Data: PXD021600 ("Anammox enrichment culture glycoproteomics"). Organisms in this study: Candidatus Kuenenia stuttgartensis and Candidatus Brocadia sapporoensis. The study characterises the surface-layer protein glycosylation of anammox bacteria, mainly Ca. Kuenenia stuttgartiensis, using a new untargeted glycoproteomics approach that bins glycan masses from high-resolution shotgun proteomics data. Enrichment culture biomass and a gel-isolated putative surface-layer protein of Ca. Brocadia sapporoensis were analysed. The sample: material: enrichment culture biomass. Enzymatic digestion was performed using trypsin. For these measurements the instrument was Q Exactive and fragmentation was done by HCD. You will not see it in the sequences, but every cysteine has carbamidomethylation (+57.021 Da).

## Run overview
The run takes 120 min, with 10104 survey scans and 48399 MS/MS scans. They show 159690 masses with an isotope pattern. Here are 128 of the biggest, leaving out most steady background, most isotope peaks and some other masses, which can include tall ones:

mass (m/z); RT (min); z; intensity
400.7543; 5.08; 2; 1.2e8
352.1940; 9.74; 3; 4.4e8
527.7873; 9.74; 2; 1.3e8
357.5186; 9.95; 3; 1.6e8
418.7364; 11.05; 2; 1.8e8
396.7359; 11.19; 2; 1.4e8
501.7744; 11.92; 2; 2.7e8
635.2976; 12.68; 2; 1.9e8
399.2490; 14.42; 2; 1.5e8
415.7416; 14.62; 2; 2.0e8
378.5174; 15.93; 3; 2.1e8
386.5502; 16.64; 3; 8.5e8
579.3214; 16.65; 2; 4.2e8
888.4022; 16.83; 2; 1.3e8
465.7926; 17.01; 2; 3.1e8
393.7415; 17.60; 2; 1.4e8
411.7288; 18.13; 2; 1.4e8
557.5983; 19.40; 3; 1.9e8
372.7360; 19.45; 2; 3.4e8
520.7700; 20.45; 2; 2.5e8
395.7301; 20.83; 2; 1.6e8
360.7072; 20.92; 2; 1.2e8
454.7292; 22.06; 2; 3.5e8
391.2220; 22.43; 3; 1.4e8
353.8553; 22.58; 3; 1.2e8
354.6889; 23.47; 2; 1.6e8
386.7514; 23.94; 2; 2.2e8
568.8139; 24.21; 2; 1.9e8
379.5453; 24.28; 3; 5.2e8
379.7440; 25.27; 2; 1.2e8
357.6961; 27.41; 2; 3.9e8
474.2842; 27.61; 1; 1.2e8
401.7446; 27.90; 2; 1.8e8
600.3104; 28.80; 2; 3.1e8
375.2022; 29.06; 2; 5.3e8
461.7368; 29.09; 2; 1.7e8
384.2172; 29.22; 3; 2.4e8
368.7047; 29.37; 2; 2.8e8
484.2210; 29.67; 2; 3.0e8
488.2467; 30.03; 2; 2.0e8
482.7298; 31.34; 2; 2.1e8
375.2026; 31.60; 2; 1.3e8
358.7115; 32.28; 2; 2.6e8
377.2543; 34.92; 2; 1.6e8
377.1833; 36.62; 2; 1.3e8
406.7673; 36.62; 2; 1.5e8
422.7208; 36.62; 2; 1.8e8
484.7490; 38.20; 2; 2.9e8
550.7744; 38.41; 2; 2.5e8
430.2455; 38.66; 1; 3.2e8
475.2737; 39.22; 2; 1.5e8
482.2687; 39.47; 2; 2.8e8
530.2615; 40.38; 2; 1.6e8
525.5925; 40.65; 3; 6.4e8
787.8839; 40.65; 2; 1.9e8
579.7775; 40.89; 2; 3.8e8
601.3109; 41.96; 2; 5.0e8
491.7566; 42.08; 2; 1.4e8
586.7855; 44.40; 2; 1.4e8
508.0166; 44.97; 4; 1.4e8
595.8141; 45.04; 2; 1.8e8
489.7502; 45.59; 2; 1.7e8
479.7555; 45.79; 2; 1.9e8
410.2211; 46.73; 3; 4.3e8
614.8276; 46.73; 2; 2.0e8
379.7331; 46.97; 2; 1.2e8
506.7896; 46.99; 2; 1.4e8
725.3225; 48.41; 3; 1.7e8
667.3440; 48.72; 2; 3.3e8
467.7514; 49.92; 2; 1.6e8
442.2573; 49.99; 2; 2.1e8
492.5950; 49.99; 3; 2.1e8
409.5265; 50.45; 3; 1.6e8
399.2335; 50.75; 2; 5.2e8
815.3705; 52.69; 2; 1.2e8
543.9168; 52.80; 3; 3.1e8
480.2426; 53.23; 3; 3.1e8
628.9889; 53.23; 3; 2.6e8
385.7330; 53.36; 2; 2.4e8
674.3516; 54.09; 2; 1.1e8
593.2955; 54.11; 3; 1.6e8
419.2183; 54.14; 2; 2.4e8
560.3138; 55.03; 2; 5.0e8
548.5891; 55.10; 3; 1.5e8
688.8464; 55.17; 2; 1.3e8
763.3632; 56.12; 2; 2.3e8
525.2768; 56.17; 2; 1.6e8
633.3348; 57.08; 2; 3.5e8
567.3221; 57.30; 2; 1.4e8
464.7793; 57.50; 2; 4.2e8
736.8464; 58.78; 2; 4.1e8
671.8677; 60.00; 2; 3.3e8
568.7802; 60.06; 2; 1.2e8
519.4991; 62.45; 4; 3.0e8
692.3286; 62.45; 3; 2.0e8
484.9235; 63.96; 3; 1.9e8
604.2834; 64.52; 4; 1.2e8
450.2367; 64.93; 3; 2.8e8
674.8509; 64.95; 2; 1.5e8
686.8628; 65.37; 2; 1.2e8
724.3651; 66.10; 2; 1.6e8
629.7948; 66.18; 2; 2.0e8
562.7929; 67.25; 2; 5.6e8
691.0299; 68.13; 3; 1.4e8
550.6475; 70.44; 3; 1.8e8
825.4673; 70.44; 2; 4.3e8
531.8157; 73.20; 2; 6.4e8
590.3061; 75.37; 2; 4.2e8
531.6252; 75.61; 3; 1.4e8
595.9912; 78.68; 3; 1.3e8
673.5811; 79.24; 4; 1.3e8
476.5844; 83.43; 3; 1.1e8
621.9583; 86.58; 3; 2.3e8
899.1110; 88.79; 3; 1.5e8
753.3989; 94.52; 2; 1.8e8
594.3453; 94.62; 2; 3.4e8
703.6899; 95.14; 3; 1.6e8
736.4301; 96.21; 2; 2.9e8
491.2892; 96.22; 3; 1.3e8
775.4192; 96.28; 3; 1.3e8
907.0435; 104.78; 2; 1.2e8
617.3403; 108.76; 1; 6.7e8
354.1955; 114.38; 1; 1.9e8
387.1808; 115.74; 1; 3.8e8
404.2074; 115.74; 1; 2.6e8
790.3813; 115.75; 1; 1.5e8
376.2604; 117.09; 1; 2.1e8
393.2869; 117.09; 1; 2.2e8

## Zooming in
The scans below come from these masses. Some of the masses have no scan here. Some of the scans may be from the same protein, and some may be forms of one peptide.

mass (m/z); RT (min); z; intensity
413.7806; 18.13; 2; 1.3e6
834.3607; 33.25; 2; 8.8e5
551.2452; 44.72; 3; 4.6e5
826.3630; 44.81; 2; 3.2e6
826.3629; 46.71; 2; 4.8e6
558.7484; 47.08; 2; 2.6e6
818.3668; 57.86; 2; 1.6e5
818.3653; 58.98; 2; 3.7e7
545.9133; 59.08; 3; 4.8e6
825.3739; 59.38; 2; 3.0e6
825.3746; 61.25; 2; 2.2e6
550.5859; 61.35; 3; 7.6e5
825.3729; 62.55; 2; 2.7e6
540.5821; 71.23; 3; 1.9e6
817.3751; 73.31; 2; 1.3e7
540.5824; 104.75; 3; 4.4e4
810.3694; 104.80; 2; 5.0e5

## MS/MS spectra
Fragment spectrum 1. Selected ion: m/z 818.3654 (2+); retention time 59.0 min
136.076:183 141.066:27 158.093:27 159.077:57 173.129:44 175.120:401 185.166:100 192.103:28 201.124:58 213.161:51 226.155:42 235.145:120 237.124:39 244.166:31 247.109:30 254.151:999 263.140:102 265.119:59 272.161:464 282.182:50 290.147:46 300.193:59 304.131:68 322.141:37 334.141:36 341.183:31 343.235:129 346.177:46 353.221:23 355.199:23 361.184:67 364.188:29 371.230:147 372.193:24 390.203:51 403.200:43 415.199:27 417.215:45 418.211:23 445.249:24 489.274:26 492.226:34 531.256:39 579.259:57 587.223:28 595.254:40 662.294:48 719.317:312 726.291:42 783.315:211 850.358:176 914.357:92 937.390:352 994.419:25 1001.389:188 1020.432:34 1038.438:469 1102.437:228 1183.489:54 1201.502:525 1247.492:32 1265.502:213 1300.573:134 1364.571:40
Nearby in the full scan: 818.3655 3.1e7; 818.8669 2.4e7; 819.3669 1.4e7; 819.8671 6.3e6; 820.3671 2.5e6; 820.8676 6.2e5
Matched peaks: 254.15 is b3-H2O; 1201.50 is y11-CH4SO; 1038.44 is y10-CH4SO; 272.16 is b3; 175.12 is y1; 937.39 is y9-CH4SO; 719.32 is y7-CH4SO; 1102.44 is y10; 1265.50 is y11; 783.32 is y7; 1001.39 is y9; 136.08 is Y immonium; 850.36 is y8-CH4SO; 371.23 is b4; 1300.57 is y12-CH4SO; 343.24 is a4; 235.15 is VY-CO internal; 263.14 is VY internal; 185.17 is IV-CO internal; 914.36 is y8; 361.18 is y3; 300.19 is SIV internal; 265.12 is YT internal; 201.12 is SI internal; 579.26 is y5; 159.08 is b2; 213.16 is IV internal; 282.18 is SIV-H2O internal; 662.29 is y6-CH4SO; 290.15 is y2; 346.18 is VYT-H2O internal; 173.13 is SI-CO internal; 726.29 is y6; 1364.57 is y12; 237.12 is YT-CO internal; 492.23 is y4; 1247.49 is y11-H2O; 244.17 is a3; 247.11 is YT-H2O internal; 364.19 is VYT internal; 141.07 is b2-H2O; 158.09 is y1-NH3; 353.22 is b4-H2O
Leading candidate: ASIVYTSMGM[Oxidation]SMADR
Reliability: 0.95
From: Hydrazine dehydrogenase (kustc0694, Q1PW30, Kuenenia stuttgartiensis)

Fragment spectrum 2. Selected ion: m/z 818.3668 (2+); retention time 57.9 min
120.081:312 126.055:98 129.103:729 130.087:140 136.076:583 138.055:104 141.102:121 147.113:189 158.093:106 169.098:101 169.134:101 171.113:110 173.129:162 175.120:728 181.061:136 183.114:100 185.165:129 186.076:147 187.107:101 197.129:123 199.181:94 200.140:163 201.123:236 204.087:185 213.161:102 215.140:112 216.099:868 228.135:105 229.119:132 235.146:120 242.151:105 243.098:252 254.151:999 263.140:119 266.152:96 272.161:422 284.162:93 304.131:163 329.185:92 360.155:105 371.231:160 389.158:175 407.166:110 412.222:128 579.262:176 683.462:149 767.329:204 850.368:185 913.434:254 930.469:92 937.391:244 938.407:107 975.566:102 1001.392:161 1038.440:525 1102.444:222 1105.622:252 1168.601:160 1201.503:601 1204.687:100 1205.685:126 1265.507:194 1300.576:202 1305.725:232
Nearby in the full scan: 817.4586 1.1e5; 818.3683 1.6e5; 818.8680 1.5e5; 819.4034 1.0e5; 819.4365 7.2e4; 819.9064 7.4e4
The same precursor as scan 1. A modification may sit on another residue here, which would move the fragments between the two sites. The peaks in common include scan 1's b3, b4, y1, y5, y9, y10 and y11.
Matched peaks: 254.15 is b3-H2O; 175.12 is y1; 1201.50 is y11-CH4SO; 136.08 is Y immonium; 1038.44 is y10-CH4SO; 272.16 is b3; 937.39 is y9-CH4SO; 1102.44 is y10; 767.33 is y7; 1300.58 is y12-CH4SO; 1265.51 is y11; 579.26 is y5; 1001.39 is y9; 371.23 is b4; 158.09 is y1-NH3
Leading candidate: ASIVYTSM[Oxidation]GMSMADR
Reliability: 0.98
From: Hydrazine dehydrogenase (kustc0694, Q1PW30, Kuenenia stuttgartiensis)

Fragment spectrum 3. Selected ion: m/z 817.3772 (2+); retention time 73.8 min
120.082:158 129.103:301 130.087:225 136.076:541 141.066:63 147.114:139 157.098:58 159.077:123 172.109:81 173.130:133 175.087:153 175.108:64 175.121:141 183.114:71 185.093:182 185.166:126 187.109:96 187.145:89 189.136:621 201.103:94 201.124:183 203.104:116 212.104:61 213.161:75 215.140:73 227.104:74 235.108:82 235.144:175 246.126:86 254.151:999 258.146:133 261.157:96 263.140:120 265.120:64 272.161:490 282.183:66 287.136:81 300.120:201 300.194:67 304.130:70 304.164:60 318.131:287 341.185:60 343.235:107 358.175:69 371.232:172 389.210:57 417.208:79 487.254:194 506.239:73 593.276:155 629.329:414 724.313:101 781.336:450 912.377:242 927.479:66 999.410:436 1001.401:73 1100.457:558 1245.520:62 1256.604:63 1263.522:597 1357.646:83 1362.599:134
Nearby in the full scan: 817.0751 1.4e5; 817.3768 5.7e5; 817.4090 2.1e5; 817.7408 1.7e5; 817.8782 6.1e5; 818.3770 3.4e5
Compared with scan 1, the neutral mass is about 1.98 Da lighter. The peaks in common include scan 1's b2, b3 and b4. Moved by the same mass: scan 1's y6 to 724.31, y7 to 781.34, y8 to 912.38, y9 to 999.41, y10 to 1100.46.
Matched peaks: 254.15 is b3-H2O; 189.14 is y1; 1263.52 is y11; 1100.46 is y10; 136.08 is Y immonium; 272.16 is b3; 781.34 is y7; 999.41 is y9; 912.38 is y8; 201.12 is SI internal; 235.14 is VY-CO internal; 371.23 is b4; 593.28 is y5; 1362.60 is y12; 173.13 is SI-CO internal; 185.17 is IV-CO internal; 159.08 is b2; 263.14 is VY internal; 343.24 is a4; 724.31 is y6; 172.11 is y1-NH3; 287.14 is y2-NH3; 213.16 is IV internal; 506.24 is y4; 183.11 is SI-H2O internal; 358.18 is y3-NH3; 300.19 is SIV internal; 282.18 is SIV-H2O internal; 265.12 is YT internal; 141.07 is b2-H2O; 1245.52 is y11-H2O; 304.16 is y2
Leading candidate: ASIVYTSMGMSMADR[Methyl]
Reliability: 0.75
Next best: ASIVYTSMGMSMAD[Methyl]R (0.15)
These differ only in where the modification sits.
From: Hydrazine dehydrogenase (kustc0694, Q1PW30, Kuenenia stuttgartiensis)

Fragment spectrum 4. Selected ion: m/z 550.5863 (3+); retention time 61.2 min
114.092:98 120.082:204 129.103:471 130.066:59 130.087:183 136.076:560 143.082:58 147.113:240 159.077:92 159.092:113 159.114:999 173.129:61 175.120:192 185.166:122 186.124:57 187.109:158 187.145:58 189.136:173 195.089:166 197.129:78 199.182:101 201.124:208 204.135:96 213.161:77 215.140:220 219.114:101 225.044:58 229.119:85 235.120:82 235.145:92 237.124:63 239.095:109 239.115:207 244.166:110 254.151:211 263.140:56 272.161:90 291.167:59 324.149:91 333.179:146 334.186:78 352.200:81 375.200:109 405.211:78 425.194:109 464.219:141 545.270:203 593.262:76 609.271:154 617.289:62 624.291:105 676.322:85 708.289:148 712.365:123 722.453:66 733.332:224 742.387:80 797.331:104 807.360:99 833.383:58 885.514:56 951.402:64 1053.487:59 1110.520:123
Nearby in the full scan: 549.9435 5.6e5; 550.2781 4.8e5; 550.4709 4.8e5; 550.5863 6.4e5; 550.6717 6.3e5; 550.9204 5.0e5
Matched peaks: no assignments
Leading candidate: unknown

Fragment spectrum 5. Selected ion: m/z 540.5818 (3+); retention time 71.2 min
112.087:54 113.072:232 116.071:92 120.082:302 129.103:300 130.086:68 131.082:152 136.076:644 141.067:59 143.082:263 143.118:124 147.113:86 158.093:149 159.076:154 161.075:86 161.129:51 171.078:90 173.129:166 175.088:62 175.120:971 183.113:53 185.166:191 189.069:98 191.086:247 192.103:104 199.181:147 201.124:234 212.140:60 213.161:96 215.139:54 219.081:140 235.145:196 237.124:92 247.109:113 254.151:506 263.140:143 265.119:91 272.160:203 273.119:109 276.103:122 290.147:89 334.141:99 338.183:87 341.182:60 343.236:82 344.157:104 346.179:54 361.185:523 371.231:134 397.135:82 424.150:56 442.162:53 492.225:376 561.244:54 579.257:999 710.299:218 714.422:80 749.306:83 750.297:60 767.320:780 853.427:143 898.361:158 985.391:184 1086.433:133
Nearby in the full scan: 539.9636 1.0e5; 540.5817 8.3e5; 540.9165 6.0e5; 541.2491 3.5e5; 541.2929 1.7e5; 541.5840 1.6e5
Against scan 1, this peptide measures about 15.99 Da lighter. The peaks in common include that scan's b2, b3, b4, y1, y2, y3, y4 and y5. Shifted by that mass: scan 1's y6 to 710.30, y7 to 767.32, y8 to 898.36, y9 to 985.39, y10 to 1086.43.
Matched peaks: 579.26 is y5; 175.12 is y1; 767.32 is y7; 136.08 is Y immonium; 361.19 is y3; 254.15 is b3-H2O; 492.23 is y4; 191.09 is SM-CO internal; 201.12 is SI internal; 710.30 is y6; 272.16 is b3; 235.15 is VY-CO internal; 185.17 is IV-CO internal; 985.39 is y9; 173.13 is SI-CO internal; 898.36 is y8; 159.08 is b2; 131.08 is a2; 158.09 is y1-NH3; 263.14 is VY internal; 219.08 is SM internal; 371.23 is b4; 1086.43 is y10; 276.10 is SMG internal; 247.11 is YT-H2O internal; 273.12 is y2-NH3; 344.16 is y3-NH3; 189.07 is MG internal; 213.16 is IV internal; 237.12 is YT-CO internal; 265.12 is YT internal; 290.15 is y2; 161.08 is MG-CO internal; 749.31 is y7-H2O; 343.24 is a4; 750.30 is y7-NH3; 141.07 is b2-H2O; 561.24 is y5-H2O; 112.09 is R-NH3 immonium; 183.11 is SI-H2O internal
Leading candidate: ASIVYTSMGMSMADR
Reliability: 0.99
From: Hydrazine dehydrogenase (kustc0694, Q1PW30, Kuenenia stuttgartiensis)

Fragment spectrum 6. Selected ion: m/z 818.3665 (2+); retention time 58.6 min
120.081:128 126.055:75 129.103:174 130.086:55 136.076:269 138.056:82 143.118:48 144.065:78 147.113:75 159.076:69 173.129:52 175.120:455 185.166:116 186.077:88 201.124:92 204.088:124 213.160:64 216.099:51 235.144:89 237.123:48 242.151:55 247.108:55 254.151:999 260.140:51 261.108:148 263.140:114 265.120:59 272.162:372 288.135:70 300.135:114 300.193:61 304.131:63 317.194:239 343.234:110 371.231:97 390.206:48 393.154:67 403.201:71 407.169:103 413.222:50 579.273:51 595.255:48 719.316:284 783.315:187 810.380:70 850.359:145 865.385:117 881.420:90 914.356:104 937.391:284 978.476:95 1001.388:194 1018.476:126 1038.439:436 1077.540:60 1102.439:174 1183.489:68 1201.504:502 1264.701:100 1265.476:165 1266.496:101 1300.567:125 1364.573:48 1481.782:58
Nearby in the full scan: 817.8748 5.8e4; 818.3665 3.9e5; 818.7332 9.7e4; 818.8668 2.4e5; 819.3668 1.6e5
Same precursor as scan 2. A modification may sit on another residue here, which would move the fragments between the two sites. Shared peaks include that scan's b3, b4, y1, y9 and y10.
Matched peaks: 254.15 is b3-H2O; 1201.50 is y11-CH4SO; 175.12 is y1; 1038.44 is y10-CH4SO; 272.16 is b3; 719.32 is y7-CH4SO; 937.39 is y9-CH4SO; 136.08 is Y immonium; 1001.39 is y9; 783.32 is y7; 1102.44 is y10; 850.36 is y8-CH4SO; 1300.57 is y12-CH4SO; 343.23 is a4; 914.36 is y8; 371.23 is b4; 159.08 is b2; 300.19 is SIV internal; 1364.57 is y12; 595.26 is y5
Leading candidate: ASIVYTSMGMSM[Oxidation]ADR
Reliability: 0.95
Next best: ASIVYTSMGM[Oxidation]SMADR (0.05)
These differ only in where the modification sits.
From: Hydrazine dehydrogenase (kustc0694, Q1PW30, Kuenenia stuttgartiensis)

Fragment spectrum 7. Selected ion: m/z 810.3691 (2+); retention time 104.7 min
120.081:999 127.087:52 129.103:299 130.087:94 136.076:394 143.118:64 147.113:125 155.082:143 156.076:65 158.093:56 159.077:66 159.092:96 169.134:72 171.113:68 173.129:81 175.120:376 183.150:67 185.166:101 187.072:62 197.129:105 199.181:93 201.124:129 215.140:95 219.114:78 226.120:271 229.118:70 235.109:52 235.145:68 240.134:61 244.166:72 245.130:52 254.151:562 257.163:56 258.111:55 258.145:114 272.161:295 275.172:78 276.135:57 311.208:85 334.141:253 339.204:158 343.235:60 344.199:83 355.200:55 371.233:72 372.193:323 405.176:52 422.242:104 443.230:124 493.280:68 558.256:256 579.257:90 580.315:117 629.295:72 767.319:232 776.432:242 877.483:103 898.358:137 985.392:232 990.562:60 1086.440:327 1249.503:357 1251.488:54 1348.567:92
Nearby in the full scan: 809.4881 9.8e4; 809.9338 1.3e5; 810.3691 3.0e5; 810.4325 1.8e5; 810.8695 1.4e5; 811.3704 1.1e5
Same neutral mass as scan 5, at another charge, but 34 min later. Recurring here: scan 5's b3, b4, y1, y5, y7, y8, y9 and y10.
Matched peaks: 254.15 is b3-H2O; 136.08 is Y immonium; 175.12 is y1; 1249.50 is y11; 1086.44 is y10; 272.16 is b3; 985.39 is y9; 767.32 is y7; 898.36 is y8; 1348.57 is y12; 579.26 is y5; 244.17 is a3; 371.23 is b4; 159.08 is b2; 343.24 is a4; 158.09 is y1-NH3
Leading candidate: ASIVYTSMGMSMADR
Reliability: 0.99
From: Hydrazine dehydrogenase (kustc0694, Q1PW30, Kuenenia stuttgartiensis)

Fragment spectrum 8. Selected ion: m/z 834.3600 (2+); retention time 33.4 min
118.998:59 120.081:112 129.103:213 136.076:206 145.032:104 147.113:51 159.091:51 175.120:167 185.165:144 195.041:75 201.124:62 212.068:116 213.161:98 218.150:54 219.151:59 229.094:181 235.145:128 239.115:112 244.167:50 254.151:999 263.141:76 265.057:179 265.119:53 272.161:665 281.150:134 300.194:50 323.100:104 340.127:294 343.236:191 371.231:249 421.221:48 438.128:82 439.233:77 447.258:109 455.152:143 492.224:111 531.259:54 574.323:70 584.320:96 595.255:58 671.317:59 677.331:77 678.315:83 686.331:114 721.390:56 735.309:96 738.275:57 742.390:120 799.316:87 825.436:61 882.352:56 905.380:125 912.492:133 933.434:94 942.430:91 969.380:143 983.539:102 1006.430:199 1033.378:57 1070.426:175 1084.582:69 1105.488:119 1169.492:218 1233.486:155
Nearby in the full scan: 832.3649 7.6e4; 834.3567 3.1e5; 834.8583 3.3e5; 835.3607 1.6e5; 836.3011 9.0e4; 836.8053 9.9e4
Matched peaks: 254.15 is b3-H2O; 272.16 is b3; 371.23 is b4; 136.08 is Y immonium; 343.24 is a4; 1070.43 is y10-CH4SO; 175.12 is y1; 1233.49 is y11-CH4SO; 969.38 is y9-CH4SO; 492.22 is y4; 799.32 is y7; 1033.38 is y9; 882.35 is y8-CH4SO; 244.17 is a3; 300.19 is SIV internal
Leading candidate: ASIVYTSM[Oxidation]GM[Dioxidation]SMADR
Reliability: 0.30
Next best: none of these (0.70)
From: Hydrazine dehydrogenase (kustc0694, Q1PW30, Kuenenia stuttgartiensis), if the peptide is right

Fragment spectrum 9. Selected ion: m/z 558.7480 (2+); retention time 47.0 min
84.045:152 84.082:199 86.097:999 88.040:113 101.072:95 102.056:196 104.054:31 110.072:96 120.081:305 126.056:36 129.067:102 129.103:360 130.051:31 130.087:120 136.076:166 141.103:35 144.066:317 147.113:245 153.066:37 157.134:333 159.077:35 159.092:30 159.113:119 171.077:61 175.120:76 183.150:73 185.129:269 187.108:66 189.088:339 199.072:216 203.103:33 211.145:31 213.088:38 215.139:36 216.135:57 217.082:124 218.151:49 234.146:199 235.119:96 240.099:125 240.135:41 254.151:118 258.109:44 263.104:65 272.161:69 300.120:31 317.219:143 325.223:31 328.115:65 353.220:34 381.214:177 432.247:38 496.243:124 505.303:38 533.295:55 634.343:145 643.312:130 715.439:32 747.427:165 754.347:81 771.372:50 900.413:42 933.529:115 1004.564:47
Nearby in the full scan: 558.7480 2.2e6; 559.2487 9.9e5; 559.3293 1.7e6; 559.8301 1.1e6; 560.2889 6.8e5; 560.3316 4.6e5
Matched peaks: 129.10 is y1-H2O; 189.09 is a2; 120.08 is F immonium; 147.11 is y1; 199.07 is b2-H2O; 234.15 is y2; 84.08 is K-NH3 immonium; 102.06 is E immonium; 381.21 is y3; 84.05 is E-H2O immonium; 643.31 is y5; 217.08 is b2; 496.24 is y4; 130.09 is y1-NH3; 88.04 is a1; 101.07 is Q immonium; 754.35 is y6-NH3; 328.12 is b3-H2O; 216.14 is y2-H2O; 771.37 is y6; 900.41 is y7
Leading candidate: DTEQFDFSK
Reliability: 0.99
From: Hydrazine dehydrogenase (kustc0694, Q1PW30, Kuenenia stuttgartiensis)

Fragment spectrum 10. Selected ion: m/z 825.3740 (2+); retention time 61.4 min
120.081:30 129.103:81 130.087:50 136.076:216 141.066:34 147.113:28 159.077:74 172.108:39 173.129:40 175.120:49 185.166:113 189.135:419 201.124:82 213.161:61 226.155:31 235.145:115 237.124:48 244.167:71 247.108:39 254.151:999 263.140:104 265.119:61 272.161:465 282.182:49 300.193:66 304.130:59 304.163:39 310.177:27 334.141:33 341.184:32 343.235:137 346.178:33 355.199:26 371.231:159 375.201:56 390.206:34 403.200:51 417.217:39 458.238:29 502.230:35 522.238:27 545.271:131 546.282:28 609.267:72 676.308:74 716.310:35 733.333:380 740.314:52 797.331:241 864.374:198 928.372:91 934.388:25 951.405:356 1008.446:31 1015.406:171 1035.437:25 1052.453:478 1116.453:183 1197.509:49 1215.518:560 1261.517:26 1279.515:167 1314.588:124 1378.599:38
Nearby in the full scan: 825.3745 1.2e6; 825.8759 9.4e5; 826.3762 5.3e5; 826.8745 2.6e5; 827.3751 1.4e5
Against scan 2, the neutral mass is about 14.01 Da heavier. Shared peaks include scan 2's b3 and b4. Shifted by that mass: scan 2's y1 to 189.14, y9 to 1015.41, y10 to 1116.45, y11 to 1279.52.
Matched peaks: 254.15 is b3-H2O; 1215.52 is y11-CH4SO; 1052.45 is y10-CH4SO; 272.16 is b3; 189.14 is y1; 733.33 is y7-CH4SO; 951.41 is y9-CH4SO; 797.33 is y7; 136.08 is Y immonium; 864.37 is y8-CH4SO; 1116.45 is y10; 1015.41 is y9; 1279.52 is y11; 371.23 is b4; 343.24 is a4; 545.27 is y5-CH4SO; 1314.59 is y12-CH4SO; 235.15 is VY-CO internal; 185.17 is IV-CO internal; 263.14 is VY internal; 928.37 is y8; 201.12 is SI internal; 159.08 is b2; 676.31 is y6-CH4SO; 609.27 is y5; 244.17 is a3; 300.19 is SIV internal; 265.12 is YT internal; 213.16 is IV internal; 375.20 is y3; 740.31 is y6; 282.18 is SIV-H2O internal; 237.12 is YT-CO internal; 173.13 is SI-CO internal; 304.16 is y2; 247.11 is YT-H2O internal; 172.11 is y1-NH3; 141.07 is b2-H2O; 458.24 is y4-CH4SO; 522.24 is y4; 1261.52 is y11-H2O
Leading candidate: ASIVYTSMGMSM[Oxidation]ADR[Methyl]
Reliability: 0.75
Next best: ASIVYTSMGMSM[Oxidation]AD[Methyl]R (0.15)
These differ only in where the modification sits.
From: Hydrazine dehydrogenase (kustc0694, Q1PW30, Kuenenia stuttgartiensis)

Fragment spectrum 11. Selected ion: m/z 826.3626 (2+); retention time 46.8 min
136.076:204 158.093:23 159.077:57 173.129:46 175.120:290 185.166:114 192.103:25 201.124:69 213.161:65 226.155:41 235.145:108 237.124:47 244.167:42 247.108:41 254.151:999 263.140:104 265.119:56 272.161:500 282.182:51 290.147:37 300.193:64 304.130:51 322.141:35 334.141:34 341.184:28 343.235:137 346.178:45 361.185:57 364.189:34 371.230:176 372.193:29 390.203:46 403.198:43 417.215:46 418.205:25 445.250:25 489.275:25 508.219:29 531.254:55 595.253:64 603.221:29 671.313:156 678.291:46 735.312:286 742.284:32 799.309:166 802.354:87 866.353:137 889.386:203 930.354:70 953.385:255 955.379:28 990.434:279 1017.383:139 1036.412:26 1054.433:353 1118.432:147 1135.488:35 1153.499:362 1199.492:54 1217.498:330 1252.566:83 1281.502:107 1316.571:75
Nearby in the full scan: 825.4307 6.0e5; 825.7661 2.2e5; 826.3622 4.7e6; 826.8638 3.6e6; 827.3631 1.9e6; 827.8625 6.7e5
Relative to scan 2, this peptide measures about 15.99 Da heavier. Recurring here: that scan's b3, b4 and y1. Moved by the same mass: scan 2's y5 to 595.25, y9 to 1017.38, y10 to 1118.43, y11 to 1281.50.
Matched peaks: 254.15 is b3-H2O; 272.16 is b3; 1054.43 is y10-CH4SO; 1217.50 is y11-CH4SO; 175.12 is y1; 735.31 is y7-CH4SO; 953.39 is y9-CH4SO; 136.08 is Y immonium; 371.23 is b4; 799.31 is y7; 1118.43 is y10; 1017.38 is y9; 343.24 is a4; 866.35 is y8-CH4SO; 185.17 is IV-CO internal; 235.15 is VY-CO internal; 1281.50 is y11; 263.14 is VY internal; 1316.57 is y12-CH4SO; 930.35 is y8; 201.12 is SI internal; 213.16 is IV internal; 595.25 is y5; 300.19 is SIV internal; 159.08 is b2; 361.19 is y3; 265.12 is YT internal; 531.25 is y5-CH4SO; 282.18 is SIV-H2O internal; 237.12 is YT-CO internal; 678.29 is y6-CH4SO; 173.13 is SI-CO internal; 346.18 is VYT-H2O internal; 244.17 is a3; 247.11 is YT-H2O internal; 290.15 is y2; 364.19 is VYT internal; 742.28 is y6; 508.22 is y4; 158.09 is y1-NH3
Leading candidate: ASIVYTSMGM[Oxidation]SM[Oxidation]ADR
Reliability: 0.99
From: Hydrazine dehydrogenase (kustc0694, Q1PW30, Kuenenia stuttgartiensis)

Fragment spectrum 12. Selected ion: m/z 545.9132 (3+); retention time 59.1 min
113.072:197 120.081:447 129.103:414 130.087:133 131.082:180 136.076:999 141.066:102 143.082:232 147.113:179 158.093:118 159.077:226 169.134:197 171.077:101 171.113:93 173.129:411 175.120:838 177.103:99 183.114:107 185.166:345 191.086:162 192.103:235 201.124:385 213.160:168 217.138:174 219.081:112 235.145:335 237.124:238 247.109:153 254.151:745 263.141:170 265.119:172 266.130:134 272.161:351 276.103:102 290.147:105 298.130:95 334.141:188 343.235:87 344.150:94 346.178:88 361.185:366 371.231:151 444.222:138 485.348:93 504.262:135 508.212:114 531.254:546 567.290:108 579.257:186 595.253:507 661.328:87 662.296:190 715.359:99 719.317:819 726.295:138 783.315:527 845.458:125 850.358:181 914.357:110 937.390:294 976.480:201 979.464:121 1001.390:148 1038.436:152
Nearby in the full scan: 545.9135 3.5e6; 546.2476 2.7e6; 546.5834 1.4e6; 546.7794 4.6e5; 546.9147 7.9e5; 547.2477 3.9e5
The same neutral mass as scan 6, at another charge. The peaks in common include scan 6's b2, b3, b4, y1, y5, y7, y8 and y9.
Matched peaks: 136.08 is Y immonium; 175.12 is y1; 719.32 is y7-CH4SO; 254.15 is b3-H2O; 531.25 is y5-CH4SO; 783.32 is y7; 595.25 is y5; 361.19 is y3; 272.16 is b3; 937.39 is y9-CH4SO; 159.08 is b2; 662.30 is y6-CH4SO; 850.36 is y8-CH4SO; 131.08 is a2; 1038.44 is y10-CH4SO; 371.23 is b4; 1001.39 is y9; 726.30 is y6; 444.22 is y4-CH4SO; 266.13 is y5-CH4SO++; 158.09 is y1-NH3; 914.36 is y8; 290.15 is y2; 141.07 is b2-H2O; 276.10 is SMG internal; 298.13 is y5++; 343.24 is a4
Leading candidate: ASIVYTSMGMSM[Oxidation]ADR
Reliability: 0.98
From: Hydrazine dehydrogenase (kustc0694, Q1PW30, Kuenenia stuttgartiensis)

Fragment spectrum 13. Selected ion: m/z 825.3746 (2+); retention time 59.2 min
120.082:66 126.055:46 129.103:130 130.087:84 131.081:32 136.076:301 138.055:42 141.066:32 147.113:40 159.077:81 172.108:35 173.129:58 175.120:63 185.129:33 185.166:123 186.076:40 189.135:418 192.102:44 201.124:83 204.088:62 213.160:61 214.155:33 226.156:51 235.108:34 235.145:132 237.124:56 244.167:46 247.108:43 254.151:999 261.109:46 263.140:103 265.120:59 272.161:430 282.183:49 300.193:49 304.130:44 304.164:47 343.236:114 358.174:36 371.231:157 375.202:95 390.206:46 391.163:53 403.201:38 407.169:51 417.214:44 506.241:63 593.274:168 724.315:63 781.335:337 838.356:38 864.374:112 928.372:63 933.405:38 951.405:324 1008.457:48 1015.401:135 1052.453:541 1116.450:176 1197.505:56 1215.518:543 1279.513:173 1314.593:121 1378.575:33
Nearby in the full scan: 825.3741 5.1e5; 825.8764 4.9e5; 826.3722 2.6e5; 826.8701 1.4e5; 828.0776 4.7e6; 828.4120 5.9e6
Against scan 11, this peptide measures about 1.98 Da lighter. Shared peaks include scan 11's b2, b3 and b4. Moved by the same mass: that scan's y4 to 506.24, y5 to 593.27, y8 to 928.37, y9 to 1015.40, y10 to 1116.45.
Matched peaks: 254.15 is b3-H2O; 1215.52 is y11-CH4SO; 1052.45 is y10-CH4SO; 272.16 is b3; 189.14 is y1; 781.34 is y7; 951.41 is y9-CH4SO; 136.08 is Y immonium; 1116.45 is y10; 1279.51 is y11; 593.27 is y5; 371.23 is b4; 1015.40 is y9; 235.15 is VY-CO internal; 185.17 is IV-CO internal; 1314.59 is y12-CH4SO; 343.24 is a4; 864.37 is y8-CH4SO; 263.14 is VY internal; 375.20 is y3; 201.12 is SI internal; 159.08 is b2; 506.24 is y4; 928.37 is y8; 724.32 is y6; 213.16 is IV internal; 265.12 is YT internal; 173.13 is SI-CO internal; 237.12 is YT-CO internal; 300.19 is SIV internal; 282.18 is SIV-H2O internal; 304.16 is y2; 244.17 is a3; 247.11 is YT-H2O internal; 358.17 is y3-NH3; 172.11 is y1-NH3; 1378.58 is y12; 131.08 is a2; 141.07 is b2-H2O
Leading candidate: ASIVYTSM[Oxidation]GMSMADR[Methyl]
Reliability: 0.80
Next best: ASIVYTSM[Oxidation]GMSMAD[Methyl]R (0.10)
These differ only in where the modification sits.
From: Hydrazine dehydrogenase (kustc0694, Q1PW30, Kuenenia stuttgartiensis)

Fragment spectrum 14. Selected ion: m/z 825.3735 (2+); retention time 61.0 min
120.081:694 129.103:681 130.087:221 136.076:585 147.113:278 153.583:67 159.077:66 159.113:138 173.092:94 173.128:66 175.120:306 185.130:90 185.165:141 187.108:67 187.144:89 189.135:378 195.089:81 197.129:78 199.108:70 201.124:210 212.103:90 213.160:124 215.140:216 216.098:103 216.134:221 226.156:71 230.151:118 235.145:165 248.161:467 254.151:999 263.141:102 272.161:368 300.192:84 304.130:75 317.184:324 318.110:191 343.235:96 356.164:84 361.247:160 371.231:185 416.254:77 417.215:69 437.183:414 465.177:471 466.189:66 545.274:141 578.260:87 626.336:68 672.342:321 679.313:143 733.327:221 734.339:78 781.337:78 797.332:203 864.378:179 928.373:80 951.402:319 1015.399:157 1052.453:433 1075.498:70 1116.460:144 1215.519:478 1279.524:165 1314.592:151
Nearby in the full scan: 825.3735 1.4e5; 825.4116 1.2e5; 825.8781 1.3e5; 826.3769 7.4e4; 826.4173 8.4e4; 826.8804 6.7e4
Matched peaks: 254.15 is b3-H2O; 136.08 is Y immonium; 1215.52 is y11-CH4SO; 1052.45 is y10-CH4SO; 272.16 is b3; 951.40 is y9-CH4SO; 175.12 is y1; 797.33 is y7; 371.23 is b4; 864.38 is y8-CH4SO; 1279.52 is y11; 1015.40 is y9; 1314.59 is y12-CH4SO; 1116.46 is y10; 343.24 is a4; 300.19 is SIV internal; 928.37 is y8; 781.34 is y14-NH3++; 159.08 is b2
Leading candidate: ASIVYTSMGM[Oxidation]SMAD[Methyl]R
Reliability: 0.30
Next best: ASIVYTSMGM[Oxidation]SMADR[Methyl] (0.30); ASIVYTSMGMSM[Oxidation]ADR[Methyl] (0.20); ASIVYTSM[Oxidation]GMSMADR[Methyl] (0.10)
These differ only in where the modification sits.
From: Hydrazine dehydrogenase (kustc0694, Q1PW30, Kuenenia stuttgartiensis)

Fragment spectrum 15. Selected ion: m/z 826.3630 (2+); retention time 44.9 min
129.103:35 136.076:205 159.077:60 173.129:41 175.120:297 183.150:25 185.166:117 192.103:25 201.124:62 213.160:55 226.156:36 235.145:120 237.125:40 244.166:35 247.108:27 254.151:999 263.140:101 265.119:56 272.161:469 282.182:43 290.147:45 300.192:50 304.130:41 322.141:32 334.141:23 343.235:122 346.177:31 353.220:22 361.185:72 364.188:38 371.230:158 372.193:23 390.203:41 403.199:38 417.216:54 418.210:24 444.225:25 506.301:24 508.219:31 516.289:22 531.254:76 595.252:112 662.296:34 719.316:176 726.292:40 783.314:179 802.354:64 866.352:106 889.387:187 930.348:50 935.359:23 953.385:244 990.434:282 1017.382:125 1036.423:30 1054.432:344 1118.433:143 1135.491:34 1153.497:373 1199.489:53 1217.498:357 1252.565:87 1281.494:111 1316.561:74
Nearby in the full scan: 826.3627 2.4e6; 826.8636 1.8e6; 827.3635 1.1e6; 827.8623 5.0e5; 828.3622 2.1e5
Same precursor as scan 11, but 2 min earlier. A modification may sit on another residue here, which would move the fragments between the two sites. Shared peaks include scan 11's y2, y3, y4, y5, y8, y9, y10 and y11.
Matched peaks: 254.15 is b3-H2O; 272.16 is b3; 1217.50 is y11-CH4SO; 1054.43 is y10-CH4SO; 175.12 is y1; 953.39 is y9-CH4SO; 136.08 is Y immonium; 783.31 is y7; 719.32 is y7-CH4SO; 371.23 is b4; 1118.43 is y10; 1017.38 is y9; 343.24 is a4; 235.15 is VY-CO internal; 185.17 is IV-CO internal; 595.25 is y5; 1281.49 is y11; 866.35 is y8-CH4SO; 263.14 is VY internal; 531.25 is y5-CH4SO; 1316.56 is y12-CH4SO; 361.19 is y3; 201.12 is SI internal; 159.08 is b2; 265.12 is YT internal; 213.16 is IV internal; 930.35 is y8; 300.19 is SIV internal; 290.15 is y2; 282.18 is SIV-H2O internal; 173.13 is SI-CO internal; 237.13 is YT-CO internal; 726.29 is y6; 364.19 is VYT internal; 244.17 is a3; 662.30 is y6-CH4SO; 508.22 is y4; 346.18 is VYT-H2O internal; 247.11 is YT-H2O internal; 353.22 is b4-H2O
Leading candidate: ASIVYTSM[Oxidation]GMSM[Oxidation]ADR
Reliability: 0.99
From: Hydrazine dehydrogenase (kustc0694, Q1PW30, Kuenenia stuttgartiensis)

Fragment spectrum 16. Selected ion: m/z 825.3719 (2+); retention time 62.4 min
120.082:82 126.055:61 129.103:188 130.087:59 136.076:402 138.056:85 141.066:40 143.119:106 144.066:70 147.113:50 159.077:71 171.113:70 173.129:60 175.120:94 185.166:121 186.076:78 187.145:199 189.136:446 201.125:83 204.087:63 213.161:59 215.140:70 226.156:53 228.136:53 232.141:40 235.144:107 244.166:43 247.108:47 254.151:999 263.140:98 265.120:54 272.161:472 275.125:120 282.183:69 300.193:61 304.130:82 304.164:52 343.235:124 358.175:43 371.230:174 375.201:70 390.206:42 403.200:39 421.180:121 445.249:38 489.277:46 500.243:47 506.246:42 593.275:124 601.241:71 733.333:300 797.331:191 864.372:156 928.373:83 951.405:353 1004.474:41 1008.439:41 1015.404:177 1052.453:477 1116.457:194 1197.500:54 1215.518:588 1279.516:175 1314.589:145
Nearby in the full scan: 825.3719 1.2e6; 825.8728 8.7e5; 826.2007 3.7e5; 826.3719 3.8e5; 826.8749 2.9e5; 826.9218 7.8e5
Relative to scan 11, this peptide measures about 1.98 Da lighter. Shared peaks include scan 11's b2, b3 and b4. Moved by the same mass: scan 11's y4 to 506.25, y5 to 593.28, y7 to 797.33, y8 to 928.37, y9 to 1015.40.
Matched peaks: 254.15 is b3-H2O; 1215.52 is y11-CH4SO; 1052.45 is y10-CH4SO; 272.16 is b3; 189.14 is y1; 136.08 is Y immonium; 951.41 is y9-CH4SO; 733.33 is y7-CH4SO; 1116.46 is y10; 797.33 is y7; 1015.40 is y9; 1279.52 is y11; 371.23 is b4; 864.37 is y8-CH4SO; 1314.59 is y12-CH4SO; 343.24 is a4; 593.28 is y5; 185.17 is IV-CO internal; 235.14 is VY-CO internal; 263.14 is VY internal; 201.13 is SI internal; 928.37 is y8; 159.08 is b2; 375.20 is y3; 282.18 is SIV-H2O internal; 300.19 is SIV internal; 173.13 is SI-CO internal; 213.16 is IV internal; 265.12 is YT internal; 304.16 is y2; 247.11 is YT-H2O internal; 244.17 is a3; 358.18 is y3-NH3; 506.25 is y4; 141.07 is b2-H2O
Leading candidate: ASIVYTSMGM[Oxidation]SMADR[Methyl]
Reliability: 0.65
Next best: ASIVYTSMGM[Oxidation]SMAD[Methyl]R (0.20)
These differ only in where the modification sits.
From: Hydrazine dehydrogenase (kustc0694, Q1PW30, Kuenenia stuttgartiensis)

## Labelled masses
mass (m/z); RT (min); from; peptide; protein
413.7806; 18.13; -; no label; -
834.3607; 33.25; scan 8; ASIVYTSM[Oxidation]GM[Dioxidation]SMADR (only a guess); kustc0694, if the peptide is right
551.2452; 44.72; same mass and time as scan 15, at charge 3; ASIVYTSM[Oxidation]GMSM[Oxidation]ADR; kustc0694
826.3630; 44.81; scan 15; ASIVYTSM[Oxidation]GMSM[Oxidation]ADR; kustc0694
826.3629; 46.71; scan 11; ASIVYTSMGM[Oxidation]SM[Oxidation]ADR; kustc0694
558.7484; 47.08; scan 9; DTEQFDFSK; kustc0694
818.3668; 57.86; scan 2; ASIVYTSM[Oxidation]GMSMADR; kustc0694
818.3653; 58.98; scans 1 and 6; ASIVYTSMGM[Oxidation]SMADR; kustc0694
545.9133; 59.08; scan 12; ASIVYTSMGMSM[Oxidation]ADR; kustc0694
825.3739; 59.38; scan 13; ASIVYTSM[Oxidation]GMSMADR[Methyl] (site uncertain); kustc0694
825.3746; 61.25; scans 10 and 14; ASIVYTSMGMSM[Oxidation]ADR[Methyl] (site uncertain); kustc0694
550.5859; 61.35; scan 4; no label; -
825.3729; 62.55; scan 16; ASIVYTSMGM[Oxidation]SMADR[Methyl] (site uncertain); kustc0694
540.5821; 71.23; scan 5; ASIVYTSMGMSMADR; kustc0694
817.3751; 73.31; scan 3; ASIVYTSMGMSMADR[Methyl] (site uncertain); kustc0694
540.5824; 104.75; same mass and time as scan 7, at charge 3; ASIVYTSMGMSMADR; kustc0694
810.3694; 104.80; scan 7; ASIVYTSMGMSMADR; kustc0694

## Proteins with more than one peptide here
- Scans 1, 2, 3, 5, 6, 7, 9, 10, 11, 12, 13, 14, 15 and 16: 2 peptides of Hydrazine dehydrogenase (kustc0694, Q1PW30, Kuenenia stuttgartiensis). These scans cover residues 277-285 and 312-326 of its 582 residues. Scan 8 may belong here too.